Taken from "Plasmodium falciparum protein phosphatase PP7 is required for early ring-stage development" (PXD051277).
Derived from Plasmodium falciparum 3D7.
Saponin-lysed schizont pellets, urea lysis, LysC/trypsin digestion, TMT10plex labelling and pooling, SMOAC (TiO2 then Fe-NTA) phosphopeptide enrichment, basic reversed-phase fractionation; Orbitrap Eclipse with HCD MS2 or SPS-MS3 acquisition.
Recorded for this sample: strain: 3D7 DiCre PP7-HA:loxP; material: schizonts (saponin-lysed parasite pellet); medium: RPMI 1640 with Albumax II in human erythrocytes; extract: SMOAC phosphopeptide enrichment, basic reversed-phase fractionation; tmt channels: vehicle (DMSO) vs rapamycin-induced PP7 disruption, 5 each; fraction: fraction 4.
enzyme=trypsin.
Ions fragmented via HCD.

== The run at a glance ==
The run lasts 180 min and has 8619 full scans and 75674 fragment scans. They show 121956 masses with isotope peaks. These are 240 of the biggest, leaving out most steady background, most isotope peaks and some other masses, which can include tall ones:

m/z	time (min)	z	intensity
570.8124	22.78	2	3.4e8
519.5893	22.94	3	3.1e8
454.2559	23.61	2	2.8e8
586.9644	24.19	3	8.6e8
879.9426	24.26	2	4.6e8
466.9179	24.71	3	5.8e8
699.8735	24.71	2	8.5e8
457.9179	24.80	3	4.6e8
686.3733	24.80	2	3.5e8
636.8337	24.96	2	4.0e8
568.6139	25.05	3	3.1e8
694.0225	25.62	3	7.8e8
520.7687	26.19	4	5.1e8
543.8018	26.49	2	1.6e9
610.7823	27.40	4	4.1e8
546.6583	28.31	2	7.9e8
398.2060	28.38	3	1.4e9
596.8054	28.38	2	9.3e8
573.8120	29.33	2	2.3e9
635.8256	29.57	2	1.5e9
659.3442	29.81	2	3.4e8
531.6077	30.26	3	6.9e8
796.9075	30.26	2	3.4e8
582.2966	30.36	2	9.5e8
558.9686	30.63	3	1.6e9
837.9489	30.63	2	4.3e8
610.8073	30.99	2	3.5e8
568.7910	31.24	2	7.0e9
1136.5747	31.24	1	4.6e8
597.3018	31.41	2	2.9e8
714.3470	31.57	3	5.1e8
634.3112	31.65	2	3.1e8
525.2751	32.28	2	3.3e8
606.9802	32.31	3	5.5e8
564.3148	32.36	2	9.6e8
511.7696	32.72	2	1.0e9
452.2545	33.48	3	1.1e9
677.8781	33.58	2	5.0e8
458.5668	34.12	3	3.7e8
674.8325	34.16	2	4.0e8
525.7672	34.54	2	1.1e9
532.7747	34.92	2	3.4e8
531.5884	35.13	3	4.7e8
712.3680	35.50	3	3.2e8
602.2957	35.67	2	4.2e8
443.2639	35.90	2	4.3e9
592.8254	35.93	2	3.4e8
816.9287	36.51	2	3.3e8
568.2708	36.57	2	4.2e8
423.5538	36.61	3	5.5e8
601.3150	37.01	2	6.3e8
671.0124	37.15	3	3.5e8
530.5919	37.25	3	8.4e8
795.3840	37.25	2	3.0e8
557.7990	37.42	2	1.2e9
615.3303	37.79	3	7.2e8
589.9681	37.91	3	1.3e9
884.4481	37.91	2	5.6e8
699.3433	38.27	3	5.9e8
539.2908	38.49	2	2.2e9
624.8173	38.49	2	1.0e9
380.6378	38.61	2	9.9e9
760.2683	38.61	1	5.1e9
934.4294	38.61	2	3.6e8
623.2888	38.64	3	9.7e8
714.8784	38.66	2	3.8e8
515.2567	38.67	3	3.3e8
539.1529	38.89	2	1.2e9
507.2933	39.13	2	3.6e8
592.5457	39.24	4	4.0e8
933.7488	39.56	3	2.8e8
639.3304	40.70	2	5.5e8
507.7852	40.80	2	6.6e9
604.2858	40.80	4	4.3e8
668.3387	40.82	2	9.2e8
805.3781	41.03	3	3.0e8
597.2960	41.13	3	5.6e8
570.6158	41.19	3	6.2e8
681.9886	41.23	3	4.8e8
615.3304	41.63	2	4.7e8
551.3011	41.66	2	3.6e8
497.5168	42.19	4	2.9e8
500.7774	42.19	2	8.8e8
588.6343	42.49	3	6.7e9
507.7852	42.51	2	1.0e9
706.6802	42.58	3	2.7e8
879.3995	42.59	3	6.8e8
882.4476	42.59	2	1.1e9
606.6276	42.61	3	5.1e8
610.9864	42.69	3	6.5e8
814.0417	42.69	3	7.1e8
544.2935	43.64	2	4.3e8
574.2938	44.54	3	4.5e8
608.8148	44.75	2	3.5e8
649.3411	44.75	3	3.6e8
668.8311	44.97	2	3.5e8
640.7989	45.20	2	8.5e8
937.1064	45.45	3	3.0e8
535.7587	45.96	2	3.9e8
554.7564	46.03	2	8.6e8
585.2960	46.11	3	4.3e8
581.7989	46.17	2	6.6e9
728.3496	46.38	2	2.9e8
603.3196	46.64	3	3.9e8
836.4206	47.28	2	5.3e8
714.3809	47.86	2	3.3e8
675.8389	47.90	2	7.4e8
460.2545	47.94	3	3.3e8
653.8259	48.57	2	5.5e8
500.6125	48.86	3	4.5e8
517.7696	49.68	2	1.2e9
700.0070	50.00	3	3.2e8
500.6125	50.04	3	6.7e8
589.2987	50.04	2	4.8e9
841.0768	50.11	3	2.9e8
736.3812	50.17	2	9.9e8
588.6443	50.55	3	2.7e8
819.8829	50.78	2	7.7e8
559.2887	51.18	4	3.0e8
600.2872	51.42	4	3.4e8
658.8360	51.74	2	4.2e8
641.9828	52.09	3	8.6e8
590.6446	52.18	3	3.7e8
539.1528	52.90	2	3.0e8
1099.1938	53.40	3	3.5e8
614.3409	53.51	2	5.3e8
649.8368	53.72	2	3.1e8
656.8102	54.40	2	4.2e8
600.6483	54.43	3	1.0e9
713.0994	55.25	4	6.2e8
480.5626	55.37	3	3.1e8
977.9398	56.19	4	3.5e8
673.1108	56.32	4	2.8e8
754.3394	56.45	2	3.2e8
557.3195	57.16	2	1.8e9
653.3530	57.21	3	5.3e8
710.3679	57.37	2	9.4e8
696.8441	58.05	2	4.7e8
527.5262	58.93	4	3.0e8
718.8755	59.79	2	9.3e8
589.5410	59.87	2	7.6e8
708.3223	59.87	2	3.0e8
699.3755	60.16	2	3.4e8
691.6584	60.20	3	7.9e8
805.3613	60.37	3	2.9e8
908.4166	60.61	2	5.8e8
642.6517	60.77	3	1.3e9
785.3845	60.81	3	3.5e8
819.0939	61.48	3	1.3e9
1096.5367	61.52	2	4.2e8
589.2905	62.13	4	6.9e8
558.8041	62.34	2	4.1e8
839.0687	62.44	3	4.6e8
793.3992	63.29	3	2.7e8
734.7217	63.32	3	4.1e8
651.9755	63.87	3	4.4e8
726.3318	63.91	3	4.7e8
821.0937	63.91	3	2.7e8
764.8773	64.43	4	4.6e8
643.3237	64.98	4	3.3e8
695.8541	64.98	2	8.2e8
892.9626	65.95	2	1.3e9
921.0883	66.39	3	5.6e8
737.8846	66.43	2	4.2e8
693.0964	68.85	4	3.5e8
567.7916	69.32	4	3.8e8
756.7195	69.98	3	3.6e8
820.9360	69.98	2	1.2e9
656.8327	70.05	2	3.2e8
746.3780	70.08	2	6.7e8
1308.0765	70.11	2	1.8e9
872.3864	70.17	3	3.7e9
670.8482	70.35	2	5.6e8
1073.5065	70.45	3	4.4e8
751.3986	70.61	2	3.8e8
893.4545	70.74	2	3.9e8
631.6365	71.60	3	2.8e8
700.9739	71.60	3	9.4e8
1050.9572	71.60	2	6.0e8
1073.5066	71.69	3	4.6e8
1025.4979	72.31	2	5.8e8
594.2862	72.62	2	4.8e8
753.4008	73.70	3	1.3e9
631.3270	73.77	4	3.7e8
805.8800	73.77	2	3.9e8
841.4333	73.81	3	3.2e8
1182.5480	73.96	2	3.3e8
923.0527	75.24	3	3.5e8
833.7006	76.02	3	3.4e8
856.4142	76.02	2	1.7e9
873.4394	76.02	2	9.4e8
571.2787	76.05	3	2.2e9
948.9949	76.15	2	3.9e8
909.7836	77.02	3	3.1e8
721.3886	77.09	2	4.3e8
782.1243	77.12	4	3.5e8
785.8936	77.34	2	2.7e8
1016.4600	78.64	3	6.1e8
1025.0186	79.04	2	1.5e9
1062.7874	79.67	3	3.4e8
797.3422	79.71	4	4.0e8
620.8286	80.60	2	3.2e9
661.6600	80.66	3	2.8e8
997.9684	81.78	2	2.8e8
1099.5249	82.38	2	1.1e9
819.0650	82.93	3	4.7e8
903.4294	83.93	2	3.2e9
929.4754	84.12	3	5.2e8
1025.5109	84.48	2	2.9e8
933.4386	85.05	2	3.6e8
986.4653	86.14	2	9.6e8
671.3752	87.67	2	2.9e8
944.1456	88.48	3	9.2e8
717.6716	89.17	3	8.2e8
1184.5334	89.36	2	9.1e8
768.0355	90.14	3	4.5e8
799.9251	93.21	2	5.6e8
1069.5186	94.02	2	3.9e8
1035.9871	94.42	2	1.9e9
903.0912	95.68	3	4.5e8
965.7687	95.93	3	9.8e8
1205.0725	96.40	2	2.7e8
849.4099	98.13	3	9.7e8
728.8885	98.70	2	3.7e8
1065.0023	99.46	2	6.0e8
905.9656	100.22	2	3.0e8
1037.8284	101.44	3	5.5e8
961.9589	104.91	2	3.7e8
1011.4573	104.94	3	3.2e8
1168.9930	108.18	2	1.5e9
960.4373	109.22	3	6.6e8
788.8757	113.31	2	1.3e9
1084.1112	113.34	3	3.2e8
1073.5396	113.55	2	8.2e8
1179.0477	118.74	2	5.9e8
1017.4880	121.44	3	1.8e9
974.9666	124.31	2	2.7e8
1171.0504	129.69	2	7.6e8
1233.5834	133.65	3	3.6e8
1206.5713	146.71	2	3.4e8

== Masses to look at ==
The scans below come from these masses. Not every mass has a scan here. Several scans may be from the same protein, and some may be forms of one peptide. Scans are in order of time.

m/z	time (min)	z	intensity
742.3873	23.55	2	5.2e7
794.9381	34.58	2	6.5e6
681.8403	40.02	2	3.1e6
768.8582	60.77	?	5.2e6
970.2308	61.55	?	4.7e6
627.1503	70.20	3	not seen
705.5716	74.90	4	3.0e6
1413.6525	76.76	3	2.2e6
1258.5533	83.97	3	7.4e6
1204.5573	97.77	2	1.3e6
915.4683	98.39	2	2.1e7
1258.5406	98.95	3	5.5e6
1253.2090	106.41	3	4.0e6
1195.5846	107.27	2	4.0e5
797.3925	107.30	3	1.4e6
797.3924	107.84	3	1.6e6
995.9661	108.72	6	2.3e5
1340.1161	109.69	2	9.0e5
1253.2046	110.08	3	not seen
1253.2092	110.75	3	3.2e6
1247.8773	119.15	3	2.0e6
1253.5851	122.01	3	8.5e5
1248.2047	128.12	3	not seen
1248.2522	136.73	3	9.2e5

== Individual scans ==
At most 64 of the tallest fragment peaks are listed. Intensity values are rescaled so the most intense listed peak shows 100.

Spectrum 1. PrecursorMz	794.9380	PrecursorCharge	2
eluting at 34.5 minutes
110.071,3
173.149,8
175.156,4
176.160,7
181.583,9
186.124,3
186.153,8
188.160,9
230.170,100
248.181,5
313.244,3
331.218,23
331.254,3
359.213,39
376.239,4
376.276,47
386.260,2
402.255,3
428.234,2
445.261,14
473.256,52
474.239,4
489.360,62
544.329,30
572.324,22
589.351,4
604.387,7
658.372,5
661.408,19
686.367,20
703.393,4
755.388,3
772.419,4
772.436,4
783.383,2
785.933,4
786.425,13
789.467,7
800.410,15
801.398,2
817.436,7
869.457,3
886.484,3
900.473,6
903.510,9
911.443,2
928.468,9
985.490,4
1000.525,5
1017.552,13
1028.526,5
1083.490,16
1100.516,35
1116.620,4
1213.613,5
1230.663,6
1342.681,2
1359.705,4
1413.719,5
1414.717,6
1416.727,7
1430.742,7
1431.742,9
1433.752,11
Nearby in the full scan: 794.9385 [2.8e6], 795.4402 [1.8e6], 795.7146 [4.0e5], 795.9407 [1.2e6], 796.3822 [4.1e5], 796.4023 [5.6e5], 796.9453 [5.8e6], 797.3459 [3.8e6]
Assignments: 376.276 y1 +K(tmt) | 489.360 y2 +I | 604.387 y3 +D | 661.408 y4 +G | 789.467 y5 +Q | 903.510 y6 +N | 1017.552 y7 +N | 1116.620 y8 +V | 1230.663 y9 +N | 359.213 b1 +(tmt)-E | 473.256 b2 +N | 572.324 b3 +V | 686.367 b4 +N | 800.410 b5 +N | 928.468 b6 +Q | 985.490 b7 +G | 1100.516 b8 +D | 772.436 y5-NH3 | 886.484 y6-NH3 | 1000.525 y7-NH3 | 783.383 b5-NH3 | 911.443 b6-NH3 | 1083.490 b8-NH3 | 331.218 a1 | 445.261 a2 | 544.329 a3 | 658.372 a4 | 772.419 a5 | 900.473 a6 | 785.933 prec-H2O++ | 786.425 prec-NH3++ | 230.170 cleaved tag
Candidate peptides:
- (tmt)-ENVNNQGDIK(tmt)	secure, 99%
From: Uncharacterized protein (PF3D7_1315300, Q8IEG2)

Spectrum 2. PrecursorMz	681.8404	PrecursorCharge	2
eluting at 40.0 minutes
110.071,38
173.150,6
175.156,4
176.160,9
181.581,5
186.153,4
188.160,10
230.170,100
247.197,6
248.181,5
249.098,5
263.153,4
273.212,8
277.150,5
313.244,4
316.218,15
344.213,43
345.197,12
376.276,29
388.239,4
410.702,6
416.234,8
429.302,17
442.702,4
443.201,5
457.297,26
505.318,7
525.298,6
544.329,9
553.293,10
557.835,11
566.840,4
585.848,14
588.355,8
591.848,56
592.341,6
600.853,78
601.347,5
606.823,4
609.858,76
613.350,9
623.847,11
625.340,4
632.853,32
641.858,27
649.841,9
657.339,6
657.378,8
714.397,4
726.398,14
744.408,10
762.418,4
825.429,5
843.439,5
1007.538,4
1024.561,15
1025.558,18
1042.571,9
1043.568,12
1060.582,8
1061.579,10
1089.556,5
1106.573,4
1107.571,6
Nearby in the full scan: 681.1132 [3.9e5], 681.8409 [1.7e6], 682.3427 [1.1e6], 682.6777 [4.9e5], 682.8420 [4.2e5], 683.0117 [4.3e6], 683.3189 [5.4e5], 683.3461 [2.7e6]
Assignments: 376.276 y1 +K(tmt) | 505.318 y2 +E | 344.213 b1 +(tmt)-N | 457.297 b2 +L | 544.329 b3 +S | 588.355 y3-CH4SO | 613.350 b4-H3PO4 | 316.218 a1 | 429.302 a2 | 632.853 prec-H3PO4++ | 649.841 prec-CH4SO++ | 230.170 cleaved tag
Candidate peptides:
- (tmt)-NLSS(ph)M(ox)EK(tmt)	favoured, 80%
From: Nucleotidyltransferase, putative (PF3D7_1332400, A0A5K1K8X2), if the peptide is right

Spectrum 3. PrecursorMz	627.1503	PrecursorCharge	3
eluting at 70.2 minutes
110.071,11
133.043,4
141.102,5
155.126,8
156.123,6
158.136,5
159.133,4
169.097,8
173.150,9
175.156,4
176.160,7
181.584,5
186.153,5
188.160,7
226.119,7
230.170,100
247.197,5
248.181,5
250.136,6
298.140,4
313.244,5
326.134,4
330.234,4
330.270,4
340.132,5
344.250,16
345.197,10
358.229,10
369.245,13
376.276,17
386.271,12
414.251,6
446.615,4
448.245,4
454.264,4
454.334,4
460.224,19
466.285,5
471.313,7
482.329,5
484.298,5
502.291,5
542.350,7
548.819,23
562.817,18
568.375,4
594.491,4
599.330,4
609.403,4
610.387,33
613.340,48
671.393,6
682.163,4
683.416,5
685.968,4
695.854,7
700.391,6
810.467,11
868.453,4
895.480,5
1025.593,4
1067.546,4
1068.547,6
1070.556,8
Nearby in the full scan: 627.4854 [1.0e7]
Assignments: none
Candidate peptides: unknown

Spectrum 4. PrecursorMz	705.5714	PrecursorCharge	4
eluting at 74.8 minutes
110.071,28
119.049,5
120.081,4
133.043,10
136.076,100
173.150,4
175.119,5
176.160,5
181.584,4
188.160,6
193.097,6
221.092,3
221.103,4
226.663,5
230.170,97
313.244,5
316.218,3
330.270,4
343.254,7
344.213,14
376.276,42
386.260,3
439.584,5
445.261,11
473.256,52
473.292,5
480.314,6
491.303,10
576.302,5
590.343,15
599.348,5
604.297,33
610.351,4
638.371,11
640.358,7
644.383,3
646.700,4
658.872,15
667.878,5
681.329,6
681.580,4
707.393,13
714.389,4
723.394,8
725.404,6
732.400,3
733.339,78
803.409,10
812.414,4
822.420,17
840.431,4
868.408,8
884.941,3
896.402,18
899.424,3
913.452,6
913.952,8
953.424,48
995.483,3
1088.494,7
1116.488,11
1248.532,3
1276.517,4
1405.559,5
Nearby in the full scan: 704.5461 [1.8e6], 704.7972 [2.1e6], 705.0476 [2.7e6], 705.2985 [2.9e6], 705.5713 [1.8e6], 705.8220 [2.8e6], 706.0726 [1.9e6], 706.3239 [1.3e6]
Assignments: 376.276 y1 +K(tmt) | 491.303 y2 +D | 638.371 y3 +F | 344.213 b1 +(tmt)-N | 473.256 b2 +E | 604.297 b3 +M | 733.339 b4 +E | 896.402 b5 +Y | 953.424 b6 +G | 1116.488 b7 +Y | 1276.517 b8 +C(cam) | 1405.559 b9 +E | 473.292 y2-H2O | 707.393 y4-H3PO4 | 822.420 y5-H3PO4 | 590.343 y6-H3PO4++ | 658.872 y7-H3PO4++ | 723.394 y8-H3PO4++ | 803.409 y9-H3PO4++ | 884.941 y10-H3PO4++ | 913.452 y11-H3PO4++ | 316.218 a1 | 445.261 a2 | 576.302 a3 | 868.408 a5 | 1088.494 a7 | 193.097 internal YG-CO | 221.092 internal YG | 610.351 internal HK(tmt)D | 110.071 Imm-H | 120.081 Imm-F | 133.043 Imm-C(cam) | 136.076 Imm-Y | 230.170 cleaved tag | 913.952 y11-H3PO4++ 13C
Candidate peptides:
- (tmt)-NEMEYGYC(cam)EHK(tmt)DS(ph)FDK(tmt)	secure, 99%
From: Nucleotidyltransferase, putative (PF3D7_1332400, A0A5K1K8X2)

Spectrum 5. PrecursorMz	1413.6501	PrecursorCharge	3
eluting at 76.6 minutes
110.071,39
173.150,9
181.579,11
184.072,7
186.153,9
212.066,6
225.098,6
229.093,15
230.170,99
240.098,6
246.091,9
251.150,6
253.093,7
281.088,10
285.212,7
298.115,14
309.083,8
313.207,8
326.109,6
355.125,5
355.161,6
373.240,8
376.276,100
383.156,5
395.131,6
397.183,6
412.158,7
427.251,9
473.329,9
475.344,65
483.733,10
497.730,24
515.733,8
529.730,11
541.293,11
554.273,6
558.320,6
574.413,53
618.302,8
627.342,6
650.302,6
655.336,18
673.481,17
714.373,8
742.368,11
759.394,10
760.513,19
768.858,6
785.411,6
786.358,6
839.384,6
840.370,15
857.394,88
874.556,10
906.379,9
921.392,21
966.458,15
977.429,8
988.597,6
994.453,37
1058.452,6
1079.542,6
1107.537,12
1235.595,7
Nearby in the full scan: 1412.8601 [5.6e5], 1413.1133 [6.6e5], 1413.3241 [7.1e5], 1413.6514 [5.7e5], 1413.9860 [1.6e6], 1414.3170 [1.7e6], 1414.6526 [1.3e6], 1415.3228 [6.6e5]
Assignments: none
Candidate peptides: unassigned

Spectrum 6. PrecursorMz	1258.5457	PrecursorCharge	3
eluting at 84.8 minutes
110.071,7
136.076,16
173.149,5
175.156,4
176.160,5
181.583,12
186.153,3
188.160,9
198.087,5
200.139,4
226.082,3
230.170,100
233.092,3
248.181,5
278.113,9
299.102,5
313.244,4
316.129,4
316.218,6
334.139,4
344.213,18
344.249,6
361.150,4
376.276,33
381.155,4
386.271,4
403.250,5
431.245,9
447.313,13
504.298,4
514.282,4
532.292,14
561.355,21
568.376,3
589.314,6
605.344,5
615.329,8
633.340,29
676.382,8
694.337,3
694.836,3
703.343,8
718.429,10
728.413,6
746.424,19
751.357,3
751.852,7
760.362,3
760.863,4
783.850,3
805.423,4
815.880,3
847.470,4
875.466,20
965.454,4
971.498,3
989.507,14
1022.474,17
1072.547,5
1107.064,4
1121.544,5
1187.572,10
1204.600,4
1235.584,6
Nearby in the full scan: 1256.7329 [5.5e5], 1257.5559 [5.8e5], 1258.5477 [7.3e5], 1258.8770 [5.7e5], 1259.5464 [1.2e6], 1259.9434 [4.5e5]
Assignments: 376.276 y1 +K(tmt) | 447.313 y2 +A | 561.355 y3 +N | 676.382 y4 +D | 805.423 y5 +E | 965.454 y6 +C(cam) | 1022.474 y7 +G | 1121.544 y8 +V | 1235.584 y9 +N | 344.213 b1 +(tmt)-N | 431.245 b2 +S | 532.292 b3 +T | 633.340 b4 +T | 746.424 b5 +I | 875.466 b6 +E | 989.507 b7 +N | 514.282 b3-H2O | 615.329 b4-H2O | 728.413 b5-H2O | 971.498 b7-H2O | 1072.547 b8-CH4SO | 1187.572 b9-CH4SO | 316.218 a1 | 403.250 a2 | 504.298 a3 | 605.344 a4 | 718.429 a5 | 847.470 a6 | 278.113 internal YN | 136.076 Imm-Y | 230.170 cleaved tag
Candidate peptides:
- (tmt)-NSTTIENM(ox)DM(ox)Y(ph)SQEYNIYNVGC(cam)EDNAK(tmt)	outside chance, 35%
- (tmt)-NSTTIENM(ox)DM(ox)YS(ph)QEYNIYNVGC(cam)EDNAK(tmt)	outside chance, 25%
- (tmt)-NSTTIENM(ox)DM(ox)YSQEY(ph)NIYNVGC(cam)EDNAK(tmt)	outside chance, 20%
- (tmt)-NSTTIENM(ox)DM(ox)YSQEYNIY(ph)NVGC(cam)EDNAK(tmt)	outside chance, 15%
From: Palmitoyltransferase (PF3D7_0609800, C6KSU5)

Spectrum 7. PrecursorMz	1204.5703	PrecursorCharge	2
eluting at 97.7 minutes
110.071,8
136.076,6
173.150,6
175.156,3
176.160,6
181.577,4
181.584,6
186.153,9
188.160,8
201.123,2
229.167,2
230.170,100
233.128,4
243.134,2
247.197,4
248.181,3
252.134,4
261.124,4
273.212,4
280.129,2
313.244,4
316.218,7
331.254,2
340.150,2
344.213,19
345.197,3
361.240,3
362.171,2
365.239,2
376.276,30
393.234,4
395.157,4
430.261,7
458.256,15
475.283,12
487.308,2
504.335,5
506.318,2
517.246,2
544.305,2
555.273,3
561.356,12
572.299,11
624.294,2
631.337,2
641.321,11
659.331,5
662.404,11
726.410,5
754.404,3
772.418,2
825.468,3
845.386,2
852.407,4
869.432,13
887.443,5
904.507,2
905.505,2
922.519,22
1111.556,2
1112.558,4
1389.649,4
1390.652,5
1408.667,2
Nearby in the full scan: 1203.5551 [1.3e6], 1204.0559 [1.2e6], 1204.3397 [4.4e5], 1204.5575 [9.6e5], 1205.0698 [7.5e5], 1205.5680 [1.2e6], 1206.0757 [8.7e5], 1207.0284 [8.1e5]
Assignments: none
Candidate peptides: no peptide assigned

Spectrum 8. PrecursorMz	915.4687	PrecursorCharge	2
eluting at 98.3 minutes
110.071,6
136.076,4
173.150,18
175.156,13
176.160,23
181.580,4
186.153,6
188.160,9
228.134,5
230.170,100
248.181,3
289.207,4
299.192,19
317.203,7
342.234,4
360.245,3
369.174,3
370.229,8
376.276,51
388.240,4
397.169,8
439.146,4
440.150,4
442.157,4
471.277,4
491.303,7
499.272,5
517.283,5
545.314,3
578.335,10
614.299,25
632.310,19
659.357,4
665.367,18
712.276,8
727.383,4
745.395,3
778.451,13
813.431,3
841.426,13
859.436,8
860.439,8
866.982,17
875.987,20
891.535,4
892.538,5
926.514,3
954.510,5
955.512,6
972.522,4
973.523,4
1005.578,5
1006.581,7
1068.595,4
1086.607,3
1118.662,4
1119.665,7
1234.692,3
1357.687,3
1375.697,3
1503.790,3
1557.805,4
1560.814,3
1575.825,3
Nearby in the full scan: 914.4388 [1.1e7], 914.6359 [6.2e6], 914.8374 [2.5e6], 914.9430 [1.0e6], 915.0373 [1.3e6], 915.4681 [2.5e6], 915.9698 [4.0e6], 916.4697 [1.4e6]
Assignments: 376.276 y1 +K(tmt) | 491.303 y2 +D | 578.335 y3 +S | 665.367 y4 +S | 778.451 y5 +L | 891.535 y6 +I | 1005.578 y7 +N | 1118.662 y8 +I | 397.169 b1 +(tmt)-S(ph) | 712.276 b4 +AED | 370.229 b2-H3PO4 | 499.272 b3-H3PO4 | 614.299 b4-H3PO4 | 727.383 b5-H3PO4 | 841.426 b6-H3PO4 | 954.510 b7-H3PO4 | 369.174 a1 | 230.170 cleaved tag | 955.512 b7-H3PO4 13C
Candidate peptides:
- (tmt)-S(ph)AEDINILSSDK(tmt)	secure, 99%
From: Nucleotidyltransferase, putative (PF3D7_1332400, A0A5K1K8X2)

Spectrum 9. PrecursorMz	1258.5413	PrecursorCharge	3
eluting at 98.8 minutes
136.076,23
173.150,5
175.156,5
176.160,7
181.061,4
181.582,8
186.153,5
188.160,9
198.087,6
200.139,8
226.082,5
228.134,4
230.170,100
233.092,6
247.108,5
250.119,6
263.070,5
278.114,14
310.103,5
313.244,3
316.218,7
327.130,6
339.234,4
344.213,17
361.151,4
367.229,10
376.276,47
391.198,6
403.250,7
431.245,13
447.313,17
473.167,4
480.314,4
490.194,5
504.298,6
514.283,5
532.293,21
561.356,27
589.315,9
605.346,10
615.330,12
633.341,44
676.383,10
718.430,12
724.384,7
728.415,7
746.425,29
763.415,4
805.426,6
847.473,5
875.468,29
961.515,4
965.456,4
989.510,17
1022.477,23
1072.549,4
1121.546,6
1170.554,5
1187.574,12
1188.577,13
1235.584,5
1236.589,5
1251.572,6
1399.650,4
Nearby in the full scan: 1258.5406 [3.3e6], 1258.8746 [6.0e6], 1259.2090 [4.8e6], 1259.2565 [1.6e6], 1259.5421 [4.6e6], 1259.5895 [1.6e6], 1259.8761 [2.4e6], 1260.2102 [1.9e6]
Assignments: 376.276 y1 +K(tmt) | 447.313 y2 +A | 561.356 y3 +N | 676.383 y4 +D | 805.426 y5 +E | 965.456 y6 +C(cam) | 1022.477 y7 +G | 1121.546 y8 +V | 1235.584 y9 +N | 344.213 b1 +(tmt)-N | 431.245 b2 +S | 532.293 b3 +T | 633.341 b4 +T | 746.425 b5 +I | 875.468 b6 +E | 989.510 b7 +N | 1251.572 b9 +M(ox)D | 514.283 b3-H2O | 615.330 b4-H2O | 728.415 b5-H2O | 1072.549 b8-CH4SO | 1187.574 b9-CH4SO | 316.218 a1 | 403.250 a2 | 504.298 a3 | 605.346 a4 | 718.430 a5 | 847.473 a6 | 961.515 a7 | 200.139 internal NI-CO | 228.134 internal NI | 250.119 internal YN-CO | 263.070 internal M(ox)D | 278.114 internal YN | 391.198 internal YNI | 136.076 Imm-Y | 230.170 cleaved tag | 1188.577 b9-CH4SO 13C | 1236.589 y9 13C
Candidate peptides:
- (tmt)-NSTTIENM(ox)DM(ox)YS(ph)QEYNIYNVGC(cam)EDNAK(tmt)	uncertain, 40%
- (tmt)-NSTTIENM(ox)DM(ox)Y(ph)SQEYNIYNVGC(cam)EDNAK(tmt)	outside chance, 25%
- (tmt)-NSTTIENM(ox)DM(ox)YSQEY(ph)NIYNVGC(cam)EDNAK(tmt)	outside chance, 15%
- (tmt)-NSTTIENM(ox)DM(ox)YSQEYNIY(ph)NVGC(cam)EDNAK(tmt)	outside chance, 10%
From: Palmitoyltransferase (PF3D7_0609800, C6KSU5)

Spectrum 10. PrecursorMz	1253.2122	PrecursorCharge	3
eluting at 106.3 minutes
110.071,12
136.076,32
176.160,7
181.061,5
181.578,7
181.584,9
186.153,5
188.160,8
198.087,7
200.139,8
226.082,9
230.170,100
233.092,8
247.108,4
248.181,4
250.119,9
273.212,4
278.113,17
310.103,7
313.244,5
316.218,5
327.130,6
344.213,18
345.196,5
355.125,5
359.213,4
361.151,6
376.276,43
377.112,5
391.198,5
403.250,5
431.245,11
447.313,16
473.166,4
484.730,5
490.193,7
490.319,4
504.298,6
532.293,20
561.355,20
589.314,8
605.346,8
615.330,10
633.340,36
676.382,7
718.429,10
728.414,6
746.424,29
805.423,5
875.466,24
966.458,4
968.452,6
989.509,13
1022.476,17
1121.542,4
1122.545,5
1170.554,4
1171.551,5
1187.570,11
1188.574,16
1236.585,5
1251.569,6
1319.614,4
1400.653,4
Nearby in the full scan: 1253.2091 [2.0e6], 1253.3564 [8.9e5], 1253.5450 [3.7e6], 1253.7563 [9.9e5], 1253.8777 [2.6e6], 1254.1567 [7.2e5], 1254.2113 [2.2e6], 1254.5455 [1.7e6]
Assignments: 376.276 y1 +K(tmt) | 447.313 y2 +A | 561.355 y3 +N | 676.382 y4 +D | 805.423 y5 +E | 1022.476 y7 +GC(cam) | 1121.542 y8 +V | 344.213 b1 +(tmt)-N | 431.245 b2 +S | 532.293 b3 +T | 633.340 b4 +T | 746.424 b5 +I | 875.466 b6 +E | 989.509 b7 +N | 1251.569 b9 +M(ox)D | 615.330 b4-H2O | 728.414 b5-H2O | 1187.570 b9-CH4SO | 316.218 a1 | 403.250 a2 | 504.298 a3 | 605.346 a4 | 718.429 a5 | 250.119 internal YN-CO | 278.113 internal YN | 377.112 internal NM(ox)D | 391.198 internal YNI | 136.076 Imm-Y | 230.170 cleaved tag | 1122.545 y8 13C | 1188.574 b9-CH4SO 13C
Candidate peptides:
- (tmt)-NSTTIENM(ox)DMY(ph)SQEYNIYNVGC(cam)EDNAK(tmt)	outside chance, 35%
- (tmt)-NSTTIENM(ox)DMYS(ph)QEYNIYNVGC(cam)EDNAK(tmt)	outside chance, 25%
- (tmt)-NSTTIENM(ox)DMYSQEYNIY(ph)NVGC(cam)EDNAK(tmt)	outside chance, 20%
- (tmt)-NSTTIENM(ox)DMYSQEY(ph)NIYNVGC(cam)EDNAK(tmt)	outside chance, 15%
From: Palmitoyltransferase (PF3D7_0609800, C6KSU5)

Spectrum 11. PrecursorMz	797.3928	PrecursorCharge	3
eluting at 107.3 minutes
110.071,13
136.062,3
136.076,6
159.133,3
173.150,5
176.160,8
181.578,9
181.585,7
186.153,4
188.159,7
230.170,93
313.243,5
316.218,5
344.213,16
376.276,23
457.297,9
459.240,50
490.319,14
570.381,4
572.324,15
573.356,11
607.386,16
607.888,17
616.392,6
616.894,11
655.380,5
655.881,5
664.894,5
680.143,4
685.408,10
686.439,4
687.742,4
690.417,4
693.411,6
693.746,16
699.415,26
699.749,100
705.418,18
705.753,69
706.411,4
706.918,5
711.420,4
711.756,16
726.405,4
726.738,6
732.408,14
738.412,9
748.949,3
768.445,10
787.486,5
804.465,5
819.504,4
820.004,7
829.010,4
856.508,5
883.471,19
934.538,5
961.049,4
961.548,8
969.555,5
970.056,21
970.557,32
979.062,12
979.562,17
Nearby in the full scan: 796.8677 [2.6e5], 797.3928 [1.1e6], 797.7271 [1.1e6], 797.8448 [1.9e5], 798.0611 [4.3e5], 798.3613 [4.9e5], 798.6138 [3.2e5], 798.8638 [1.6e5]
Assignments: 376.276 y1 +K(tmt) | 490.319 y2 +N | 344.213 b1 +(tmt)-N | 459.240 b2 +D | 572.324 b3 +I | 685.408 b4 +L | 573.356 y3-H3PO4 | 686.439 y4-H3PO4 | 787.486 y5-H3PO4 | 768.445 b5-H3PO4 | 883.471 b6-H3PO4 | 316.218 a1 | 230.170 cleaved tag
Candidate peptides:
- (tmt)-NDILT(ph)DK(tmt)S(ph)TLT(ph)NK(tmt)	probable, 90%
- (tmt)-NDILT(ph)DK(tmt)S(ph)T(ph)LTNK(tmt)	outside chance, 5%
From: Uncharacterized protein (PF3D7_1315300, Q8IEG2)

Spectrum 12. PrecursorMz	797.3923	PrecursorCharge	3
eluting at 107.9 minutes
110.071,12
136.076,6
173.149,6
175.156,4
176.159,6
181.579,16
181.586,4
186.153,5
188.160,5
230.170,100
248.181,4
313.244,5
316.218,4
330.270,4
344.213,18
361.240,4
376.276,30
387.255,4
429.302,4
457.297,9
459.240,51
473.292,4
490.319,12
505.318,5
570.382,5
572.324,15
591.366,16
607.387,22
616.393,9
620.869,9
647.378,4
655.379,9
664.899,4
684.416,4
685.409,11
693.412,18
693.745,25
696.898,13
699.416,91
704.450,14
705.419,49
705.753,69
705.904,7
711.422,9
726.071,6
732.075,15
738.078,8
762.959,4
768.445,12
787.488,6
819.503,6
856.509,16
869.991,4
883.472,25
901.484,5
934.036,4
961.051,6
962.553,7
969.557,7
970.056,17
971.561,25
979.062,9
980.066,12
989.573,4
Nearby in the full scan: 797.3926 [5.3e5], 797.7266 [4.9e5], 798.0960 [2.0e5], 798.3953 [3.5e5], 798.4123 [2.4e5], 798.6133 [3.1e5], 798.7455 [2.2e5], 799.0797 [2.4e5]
Same precursor as scan 11. A modification may sit on another residue here, which would move the fragments between the two sites. The peaks in common include that scan's b1, b2, b3, b4, y1 and y2.
Assignments: 376.276 y1 +K(tmt) | 490.319 y2 +N | 591.366 y3 +T | 704.450 y4 +L | 344.213 b1 +(tmt)-N | 459.240 b2 +D | 572.324 b3 +I | 685.409 b4 +L | 473.292 y2-NH3 | 787.488 y5-H3PO4 | 768.445 b5-H3PO4 | 883.472 b6-H3PO4 | 620.869 b7-H3PO4++ | 316.218 a1 | 230.170 cleaved tag
Candidate peptides:
- (tmt)-NDILT(ph)DK(tmt)S(ph)T(ph)LTNK(tmt)	secure, 99%
From: Uncharacterized protein (PF3D7_1315300, Q8IEG2)

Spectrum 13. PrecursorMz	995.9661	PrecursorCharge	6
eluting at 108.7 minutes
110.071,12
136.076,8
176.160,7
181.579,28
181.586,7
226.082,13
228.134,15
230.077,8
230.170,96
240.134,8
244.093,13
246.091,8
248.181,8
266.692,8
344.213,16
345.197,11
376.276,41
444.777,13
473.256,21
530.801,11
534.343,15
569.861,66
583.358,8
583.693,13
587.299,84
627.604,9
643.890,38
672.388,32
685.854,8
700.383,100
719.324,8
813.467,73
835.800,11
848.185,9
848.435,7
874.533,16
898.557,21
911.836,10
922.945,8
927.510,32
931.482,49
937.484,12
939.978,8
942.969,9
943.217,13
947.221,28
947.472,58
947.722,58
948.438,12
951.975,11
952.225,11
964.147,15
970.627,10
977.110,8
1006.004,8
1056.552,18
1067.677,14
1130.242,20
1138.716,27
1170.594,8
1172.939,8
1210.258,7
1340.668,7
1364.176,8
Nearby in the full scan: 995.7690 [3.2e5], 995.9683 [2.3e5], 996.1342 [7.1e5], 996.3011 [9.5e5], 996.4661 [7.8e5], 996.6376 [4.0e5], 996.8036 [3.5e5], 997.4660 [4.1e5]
Assignments: none
Candidate peptides: no peptide assigned

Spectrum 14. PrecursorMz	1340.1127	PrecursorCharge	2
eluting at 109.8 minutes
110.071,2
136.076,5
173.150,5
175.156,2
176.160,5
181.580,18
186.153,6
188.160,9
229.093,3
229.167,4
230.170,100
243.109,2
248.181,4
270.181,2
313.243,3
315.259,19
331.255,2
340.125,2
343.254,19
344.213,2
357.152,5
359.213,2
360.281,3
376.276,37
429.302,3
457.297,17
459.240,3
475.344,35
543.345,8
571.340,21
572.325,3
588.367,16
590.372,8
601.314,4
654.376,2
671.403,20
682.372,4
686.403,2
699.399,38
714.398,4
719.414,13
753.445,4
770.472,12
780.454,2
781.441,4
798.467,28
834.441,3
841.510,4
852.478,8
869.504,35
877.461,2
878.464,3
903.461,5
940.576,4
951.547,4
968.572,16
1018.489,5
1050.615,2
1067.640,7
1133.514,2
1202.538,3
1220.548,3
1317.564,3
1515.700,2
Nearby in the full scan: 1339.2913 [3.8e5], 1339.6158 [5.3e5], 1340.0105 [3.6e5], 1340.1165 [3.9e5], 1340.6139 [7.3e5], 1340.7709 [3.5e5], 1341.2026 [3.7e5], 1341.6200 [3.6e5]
Assignments: 376.276 y1 +K(tmt) | 475.344 y2 +V | 590.372 y3 +D | 719.414 y4 +E | 834.441 y5 +D | 343.254 b1 +(tmt)-I | 457.297 b2 +N | 571.340 b3 +N | 699.399 b4 +Q | 798.467 b5 +V | 869.504 b6 +A | 968.572 b7 +V | 1067.640 b8 +V | 903.461 y6-H3PO4 | 1018.489 y7-H3PO4 | 1133.514 y8-H3PO4 | 682.372 b4-NH3 | 780.454 b5-H2O | 781.441 b5-NH3 | 852.478 b6-NH3 | 951.547 b7-NH3 | 1050.615 b8-NH3 | 315.259 a1 | 429.302 a2 | 543.345 a3 | 671.403 a4 | 770.472 a5 | 841.510 a6 | 940.576 a7 | 229.093 internal NN | 243.109 internal NQ | 270.181 internal VAV | 357.152 internal NNQ | 230.170 cleaved tag
Candidate peptides:
- (tmt)-INNQVAVVVDS(ph)DDS(ph)DEDVK(tmt)	secure, 99%
From: Uncharacterized protein (PF3D7_1454200, Q8IKT7)

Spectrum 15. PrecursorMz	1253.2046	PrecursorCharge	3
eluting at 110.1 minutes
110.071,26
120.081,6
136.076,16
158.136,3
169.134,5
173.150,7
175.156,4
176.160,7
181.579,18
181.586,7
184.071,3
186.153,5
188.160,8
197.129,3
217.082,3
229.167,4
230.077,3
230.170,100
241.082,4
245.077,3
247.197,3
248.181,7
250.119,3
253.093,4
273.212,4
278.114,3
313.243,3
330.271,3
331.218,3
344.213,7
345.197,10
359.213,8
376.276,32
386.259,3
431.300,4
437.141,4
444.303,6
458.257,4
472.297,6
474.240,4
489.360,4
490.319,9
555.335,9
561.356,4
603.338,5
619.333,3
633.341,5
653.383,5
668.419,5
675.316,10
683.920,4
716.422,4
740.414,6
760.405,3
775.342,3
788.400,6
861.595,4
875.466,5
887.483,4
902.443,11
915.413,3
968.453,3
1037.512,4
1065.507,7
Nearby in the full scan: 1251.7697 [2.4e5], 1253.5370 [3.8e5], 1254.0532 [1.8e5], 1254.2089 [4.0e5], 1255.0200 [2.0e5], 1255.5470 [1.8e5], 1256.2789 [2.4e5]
Assignments: 376.276 y1 +K(tmt) | 561.356 y3 +NA | 344.213 b1 +(tmt)-N | 633.341 b4 +STT | 875.466 b6 +IE | 788.400 y5-NH3 | 136.076 Imm-Y | 230.170 cleaved tag
Candidate peptides:
- (tmt)-NSTTIENM(ox)DMY(ph)SQEYNIYNVGC(cam)EDNAK(tmt)	outside chance, 15%
- (tmt)-NSTTIENM(ox)DMYS(ph)QEYNIYNVGC(cam)EDNAK(tmt)	outside chance, 15%
- (tmt)-NSTTIENM(ox)DMYSQEYNIY(ph)NVGC(cam)EDNAK(tmt)	outside chance, 15%
- (tmt)-NSTTIENM(ox)DMYSQEY(ph)NIYNVGC(cam)EDNAK(tmt)	outside chance, 10%
From: Palmitoyltransferase (PF3D7_0609800, C6KSU5), if the peptide is right

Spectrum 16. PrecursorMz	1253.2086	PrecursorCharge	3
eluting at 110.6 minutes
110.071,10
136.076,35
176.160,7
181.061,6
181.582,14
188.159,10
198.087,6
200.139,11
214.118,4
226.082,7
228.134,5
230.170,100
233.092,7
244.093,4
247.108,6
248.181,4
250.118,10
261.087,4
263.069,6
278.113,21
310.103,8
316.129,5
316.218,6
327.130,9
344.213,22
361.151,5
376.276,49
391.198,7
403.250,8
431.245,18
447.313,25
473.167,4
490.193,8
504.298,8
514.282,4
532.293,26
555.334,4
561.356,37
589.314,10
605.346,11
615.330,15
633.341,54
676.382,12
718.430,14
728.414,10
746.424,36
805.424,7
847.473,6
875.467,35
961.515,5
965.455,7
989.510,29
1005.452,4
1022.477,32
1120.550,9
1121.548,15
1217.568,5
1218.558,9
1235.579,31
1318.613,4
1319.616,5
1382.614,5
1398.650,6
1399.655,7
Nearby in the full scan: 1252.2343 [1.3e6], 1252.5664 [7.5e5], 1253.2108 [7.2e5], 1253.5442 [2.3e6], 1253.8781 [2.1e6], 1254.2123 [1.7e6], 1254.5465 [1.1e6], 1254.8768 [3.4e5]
Assignments: 376.276 y1 +K(tmt) | 447.313 y2 +A | 561.356 y3 +N | 676.382 y4 +D | 805.424 y5 +E | 965.455 y6 +C(cam) | 1022.477 y7 +G | 1121.548 y8 +V | 1398.650 y10 +YN | 344.213 b1 +(tmt)-N | 431.245 b2 +S | 532.293 b3 +T | 633.341 b4 +T | 746.424 b5 +I | 875.467 b6 +E | 989.510 b7 +N | 1120.550 b8 +M | 1235.579 b9 +D | 1382.614 b10 +M(ox) | 1005.452 y7-NH3 | 514.282 b3-H2O | 615.330 b4-H2O | 728.414 b5-H2O | 1217.568 b9-H2O | 1218.558 b9-NH3 | 1318.613 b10-CH4SO | 316.218 a1 | 403.250 a2 | 504.298 a3 | 605.346 a4 | 718.430 a5 | 847.473 a6 | 961.515 a7 | 200.139 internal NI-CO | 214.118 internal NV | 226.082 internal EN-H2O | 228.134 internal NI | 244.093 internal EN | 250.118 internal YN-CO | 263.069 internal DM(ox) | 278.113 internal YN | 391.198 internal YNI | 136.076 Imm-Y | 230.170 cleaved tag | 1319.616 b10-CH4SO 13C | 1399.655 y10 13C
Candidate peptides:
- (tmt)-NSTTIENMDM(ox)YS(ph)QEYNIYNVGC(cam)EDNAK(tmt)	uncertain, 50%
- (tmt)-NSTTIENMDM(ox)Y(ph)SQEYNIYNVGC(cam)EDNAK(tmt)	outside chance, 25%
- (tmt)-NSTTIENMDM(ox)YSQEY(ph)NIYNVGC(cam)EDNAK(tmt)	outside chance, 20%
From: Palmitoyltransferase (PF3D7_0609800, C6KSU5)

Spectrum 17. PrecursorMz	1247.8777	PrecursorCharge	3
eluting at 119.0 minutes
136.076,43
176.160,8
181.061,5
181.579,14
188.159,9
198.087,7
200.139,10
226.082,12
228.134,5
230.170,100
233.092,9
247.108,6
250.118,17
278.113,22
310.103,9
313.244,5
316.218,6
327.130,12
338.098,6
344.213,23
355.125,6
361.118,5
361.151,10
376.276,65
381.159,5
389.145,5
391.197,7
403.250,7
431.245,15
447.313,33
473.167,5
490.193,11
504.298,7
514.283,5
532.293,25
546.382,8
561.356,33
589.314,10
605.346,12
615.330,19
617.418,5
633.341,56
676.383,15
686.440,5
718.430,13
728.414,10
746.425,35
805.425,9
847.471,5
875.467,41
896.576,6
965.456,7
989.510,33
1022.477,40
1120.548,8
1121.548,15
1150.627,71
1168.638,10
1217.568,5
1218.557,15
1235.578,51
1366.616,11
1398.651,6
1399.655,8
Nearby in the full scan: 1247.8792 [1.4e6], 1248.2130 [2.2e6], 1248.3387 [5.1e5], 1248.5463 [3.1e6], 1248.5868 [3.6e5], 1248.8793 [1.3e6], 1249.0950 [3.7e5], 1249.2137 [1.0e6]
Assignments: 376.276 y1 +K(tmt) | 447.313 y2 +A | 561.356 y3 +N | 676.383 y4 +D | 805.425 y5 +E | 965.456 y6 +C(cam) | 1022.477 y7 +G | 1121.548 y8 +V | 1398.651 y10 +YN | 344.213 b1 +(tmt)-N | 431.245 b2 +S | 532.293 b3 +T | 633.341 b4 +T | 746.425 b5 +I | 875.467 b6 +E | 989.510 b7 +N | 1120.548 b8 +M | 1235.578 b9 +D | 1366.616 b10 +M | 514.283 b3-H2O | 615.330 b4-H2O | 728.414 b5-H2O | 1217.568 b9-H2O | 1218.557 b9-NH3 | 316.218 a1 | 403.250 a2 | 504.298 a3 | 605.346 a4 | 718.430 a5 | 847.471 a6 | 200.139 internal NI-CO | 228.134 internal NI | 250.118 internal YN-CO | 278.113 internal YN | 361.118 internal NMD | 391.197 internal YNI | 136.076 Imm-Y | 230.170 cleaved tag | 1399.655 y10 13C
Candidate peptides:
- (tmt)-NSTTIENMDMYS(ph)QEYNIYNVGC(cam)EDNAK(tmt)	uncertain, 50%
- (tmt)-NSTTIENMDMY(ph)SQEYNIYNVGC(cam)EDNAK(tmt)	outside chance, 30%
- (tmt)-NSTTIENMDMYSQEY(ph)NIYNVGC(cam)EDNAK(tmt)	outside chance, 20%
From: Palmitoyltransferase (PF3D7_0609800, C6KSU5)

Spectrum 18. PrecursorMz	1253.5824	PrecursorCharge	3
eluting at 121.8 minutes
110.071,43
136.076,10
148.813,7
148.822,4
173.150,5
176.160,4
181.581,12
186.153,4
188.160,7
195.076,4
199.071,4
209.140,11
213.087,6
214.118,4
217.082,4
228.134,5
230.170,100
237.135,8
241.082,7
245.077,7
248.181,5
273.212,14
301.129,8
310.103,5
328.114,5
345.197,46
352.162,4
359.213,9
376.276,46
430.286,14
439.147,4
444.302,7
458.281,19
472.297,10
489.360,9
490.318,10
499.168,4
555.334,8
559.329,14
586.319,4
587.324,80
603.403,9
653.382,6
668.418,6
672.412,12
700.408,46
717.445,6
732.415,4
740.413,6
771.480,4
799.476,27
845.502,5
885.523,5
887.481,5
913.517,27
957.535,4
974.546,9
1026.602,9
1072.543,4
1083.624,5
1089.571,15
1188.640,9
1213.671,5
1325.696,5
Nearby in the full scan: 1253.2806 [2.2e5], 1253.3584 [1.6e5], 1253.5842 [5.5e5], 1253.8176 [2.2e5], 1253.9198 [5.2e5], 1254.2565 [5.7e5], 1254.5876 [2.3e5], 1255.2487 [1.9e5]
Assignments: 376.276 y1 +K(tmt) | 489.360 y2 +L | 603.403 y3 +N | 717.445 y4 +N | 845.502 y5 +Q | 974.546 y6 +E | 1089.571 y7 +D | 1188.640 y8 +V | 1325.696 y9 +H | 345.197 b1 +(tmt)-D | 458.281 b2 +I | 587.324 b3 +E | 700.408 b4 +I | 799.476 b5 +V | 913.517 b6 +N | 1026.602 b7 +L | 1083.624 b8 +G | 1072.543 y7-NH3 | 430.286 a2 | 559.329 a3 | 672.412 a4 | 771.480 a5 | 885.523 a6 | 199.071 internal TD-H2O | 209.140 internal HV-CO | 214.118 internal VN | 217.082 internal TD | 228.134 internal NL | 237.135 internal HV | 245.077 internal ED | 352.162 internal HVD | 110.071 Imm-H | 136.076 Imm-Y | 230.170 cleaved tag
Candidate peptides:
- (tmt)-DIEIVNLGEEETDM(ox)EDLY(ph)HVDEQNNLK(tmt)	uncertain, 50%
- (tmt)-DIEIVNLGEEET(ph)DM(ox)EDLYHVDEQNNLK(tmt)	uncertain, 50%
From: Uncharacterized protein (PF3D7_1454200, Q8IKT7)

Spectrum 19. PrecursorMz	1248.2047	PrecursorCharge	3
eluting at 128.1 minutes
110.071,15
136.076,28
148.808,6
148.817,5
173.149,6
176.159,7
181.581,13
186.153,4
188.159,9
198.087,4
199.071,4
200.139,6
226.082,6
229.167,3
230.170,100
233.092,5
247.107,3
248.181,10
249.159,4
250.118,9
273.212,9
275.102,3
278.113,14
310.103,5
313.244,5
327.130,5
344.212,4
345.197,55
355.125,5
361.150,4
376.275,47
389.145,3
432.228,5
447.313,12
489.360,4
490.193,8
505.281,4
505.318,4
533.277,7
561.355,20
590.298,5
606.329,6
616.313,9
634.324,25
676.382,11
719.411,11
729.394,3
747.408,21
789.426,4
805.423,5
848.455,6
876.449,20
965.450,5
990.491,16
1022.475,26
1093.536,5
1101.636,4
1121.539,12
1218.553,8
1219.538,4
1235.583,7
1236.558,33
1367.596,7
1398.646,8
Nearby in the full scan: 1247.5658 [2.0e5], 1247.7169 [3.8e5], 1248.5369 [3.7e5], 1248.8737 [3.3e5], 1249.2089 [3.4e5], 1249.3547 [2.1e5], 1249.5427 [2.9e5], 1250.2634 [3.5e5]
Assignments: 376.275 y1 +K(tmt) | 447.313 y2 +A | 561.355 y3 +N | 676.382 y4 +D | 805.423 y5 +E | 965.450 y6 +C(cam) | 1022.475 y7 +G | 1235.583 y9 +NV | 1398.646 y10 +Y | 345.197 b1 +(tmt)-N(deam) | 432.228 b2 +S | 533.277 b3 +T | 634.324 b4 +T | 747.408 b5 +I | 876.449 b6 +E | 990.491 b7 +N | 1121.539 b8 +M | 1236.558 b9 +D | 1367.596 b10 +M | 616.313 b4-H2O | 729.394 b5-H2O | 1218.553 b9-H2O | 1219.538 b9-NH3 | 505.281 a3 | 606.329 a4 | 719.411 a5 | 848.455 a6 | 1093.536 a8 | 250.118 internal YN-CO | 278.113 internal YN | 136.076 Imm-Y | 230.170 cleaved tag
Candidate peptides:
- (tmt)-N(deam)STTIENMDMY(ph)SQEYNIYNVGC(cam)EDNAK(tmt)	probable, 90%
From: Palmitoyltransferase (PF3D7_0609800, C6KSU5)

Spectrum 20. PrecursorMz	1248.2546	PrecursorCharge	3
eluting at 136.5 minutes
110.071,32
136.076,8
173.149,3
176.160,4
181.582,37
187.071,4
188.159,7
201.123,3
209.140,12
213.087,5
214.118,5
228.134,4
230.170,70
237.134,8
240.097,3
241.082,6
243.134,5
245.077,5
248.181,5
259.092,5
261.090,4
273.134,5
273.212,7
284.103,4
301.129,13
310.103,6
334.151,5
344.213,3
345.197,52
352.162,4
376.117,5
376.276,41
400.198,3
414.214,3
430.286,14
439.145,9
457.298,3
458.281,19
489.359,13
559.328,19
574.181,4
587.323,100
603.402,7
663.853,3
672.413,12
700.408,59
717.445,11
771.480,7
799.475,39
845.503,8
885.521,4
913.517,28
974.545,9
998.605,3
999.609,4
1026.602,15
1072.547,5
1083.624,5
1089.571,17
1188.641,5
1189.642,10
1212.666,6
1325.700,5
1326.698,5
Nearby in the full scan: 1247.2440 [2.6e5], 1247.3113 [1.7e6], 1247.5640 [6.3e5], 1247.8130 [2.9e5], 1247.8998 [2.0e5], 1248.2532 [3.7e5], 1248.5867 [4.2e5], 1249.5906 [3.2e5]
Assignments: 376.276 y1 +K(tmt) | 489.359 y2 +L | 603.402 y3 +N | 717.445 y4 +N | 845.503 y5 +Q | 974.545 y6 +E | 1089.571 y7 +D | 1188.641 y8 +V | 1325.700 y9 +H | 345.197 b1 +(tmt)-D | 458.281 b2 +I | 587.323 b3 +E | 700.408 b4 +I | 799.475 b5 +V | 913.517 b6 +N | 1026.602 b7 +L | 1083.624 b8 +G | 1212.666 b9 +E | 1072.547 y7-NH3 | 430.286 a2 | 559.328 a3 | 672.413 a4 | 771.480 a5 | 885.521 a6 | 998.605 a7 | 187.071 internal GE | 209.140 internal HV-CO | 214.118 internal VN | 228.134 internal NL | 237.134 internal HV | 241.082 internal EE-H2O | 243.134 internal IE | 245.077 internal ED | 259.092 internal EE | 261.090 internal ME | 352.162 internal HVD | 376.117 internal DME | 110.071 Imm-H | 136.076 Imm-Y | 230.170 cleaved tag | 999.609 a7 13C | 1326.698 y9 13C
Candidate peptides:
- (tmt)-DIEIVNLGEEETDMEDLY(ph)HVDEQNNLK(tmt)	uncertain, 55%
- (tmt)-DIEIVNLGEEET(ph)DMEDLYHVDEQNNLK(tmt)	uncertain, 45%
From: Uncharacterized protein (PF3D7_1454200, Q8IKT7)

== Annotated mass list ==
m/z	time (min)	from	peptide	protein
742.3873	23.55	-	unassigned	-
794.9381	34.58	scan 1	(tmt)-ENVNNQGDIK(tmt)	Uncharacterized protein (Q8IEG2)
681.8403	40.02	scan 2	(tmt)-NLSS(ph)M(ox)EK(tmt) (uncertain)	Nucleotidyltransferase, putative (A0A5K1K8X2), if the peptide is right
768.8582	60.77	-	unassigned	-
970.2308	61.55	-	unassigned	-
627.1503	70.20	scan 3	unassigned	-
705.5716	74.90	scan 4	(tmt)-NEMEYGYC(cam)EHK(tmt)DS(ph)FDK(tmt)	Nucleotidyltransferase, putative (A0A5K1K8X2)
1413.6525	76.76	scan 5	unassigned	-
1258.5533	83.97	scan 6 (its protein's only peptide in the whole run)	(tmt)-NSTTIENM(ox)DM(ox)Y(ph)SQEYNIYNVGC(cam)EDNAK(tmt) (site uncertain)	Palmitoyltransferase (C6KSU5) (rests on one peptide)
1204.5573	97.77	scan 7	unassigned	-
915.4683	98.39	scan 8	(tmt)-S(ph)AEDINILSSDK(tmt)	Nucleotidyltransferase, putative (A0A5K1K8X2)
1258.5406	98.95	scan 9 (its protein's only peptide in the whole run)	(tmt)-NSTTIENM(ox)DM(ox)YS(ph)QEYNIYNVGC(cam)EDNAK(tmt) (site uncertain)	Palmitoyltransferase (C6KSU5) (rests on one peptide)
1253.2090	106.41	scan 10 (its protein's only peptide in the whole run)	(tmt)-NSTTIENM(ox)DMY(ph)SQEYNIYNVGC(cam)EDNAK(tmt) (site uncertain)	Palmitoyltransferase (C6KSU5) (rests on one peptide)
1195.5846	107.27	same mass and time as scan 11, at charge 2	(tmt)-NDILT(ph)DK(tmt)S(ph)TLT(ph)NK(tmt) (site uncertain)	Uncharacterized protein (Q8IEG2)
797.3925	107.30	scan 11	(tmt)-NDILT(ph)DK(tmt)S(ph)TLT(ph)NK(tmt) (site uncertain)	Uncharacterized protein (Q8IEG2)
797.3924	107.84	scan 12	(tmt)-NDILT(ph)DK(tmt)S(ph)T(ph)LTNK(tmt)	Uncharacterized protein (Q8IEG2)
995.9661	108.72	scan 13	unassigned	-
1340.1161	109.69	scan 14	(tmt)-INNQVAVVVDS(ph)DDS(ph)DEDVK(tmt)	Uncharacterized protein (Q8IKT7)
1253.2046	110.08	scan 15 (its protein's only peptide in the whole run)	(tmt)-NSTTIENM(ox)DMY(ph)SQEYNIYNVGC(cam)EDNAK(tmt) (only a guess)	Palmitoyltransferase (C6KSU5), if the peptide is right (rests on one peptide)
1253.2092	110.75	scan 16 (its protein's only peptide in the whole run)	(tmt)-NSTTIENMDM(ox)YS(ph)QEYNIYNVGC(cam)EDNAK(tmt) (site uncertain)	Palmitoyltransferase (C6KSU5) (rests on one peptide)
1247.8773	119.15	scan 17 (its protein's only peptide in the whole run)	(tmt)-NSTTIENMDMYS(ph)QEYNIYNVGC(cam)EDNAK(tmt) (site uncertain)	Palmitoyltransferase (C6KSU5) (rests on one peptide)
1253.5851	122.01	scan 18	(tmt)-DIEIVNLGEEETDM(ox)EDLY(ph)HVDEQNNLK(tmt) (site uncertain)	Uncharacterized protein (Q8IKT7)
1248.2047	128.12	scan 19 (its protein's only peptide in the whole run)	(tmt)-N(deam)STTIENMDMY(ph)SQEYNIYNVGC(cam)EDNAK(tmt)	Palmitoyltransferase (C6KSU5) (rests on one peptide)
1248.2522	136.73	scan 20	(tmt)-DIEIVNLGEEETDMEDLY(ph)HVDEQNNLK(tmt) (site uncertain)	Uncharacterized protein (Q8IKT7)

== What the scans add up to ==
- Scans 1, 11 and 12: 2 peptides of Uncharacterized protein (PF3D7_1315300, Q8IEG2). These scans cover residues 28-37 and 433-445 of its 477 residues.
- Scans 4 and 8: 2 peptides of Nucleotidyltransferase, putative (PF3D7_1332400, A0A5K1K8X2). These scans cover residues 80-91 and 146-161 of its 858 residues. Scan 2 may belong here too.
- Scans 14, 18 and 20: 2 peptides of Uncharacterized protein (PF3D7_1454200, Q8IKT7). These scans cover residues 610-636 and 748-766 of its 1404 residues.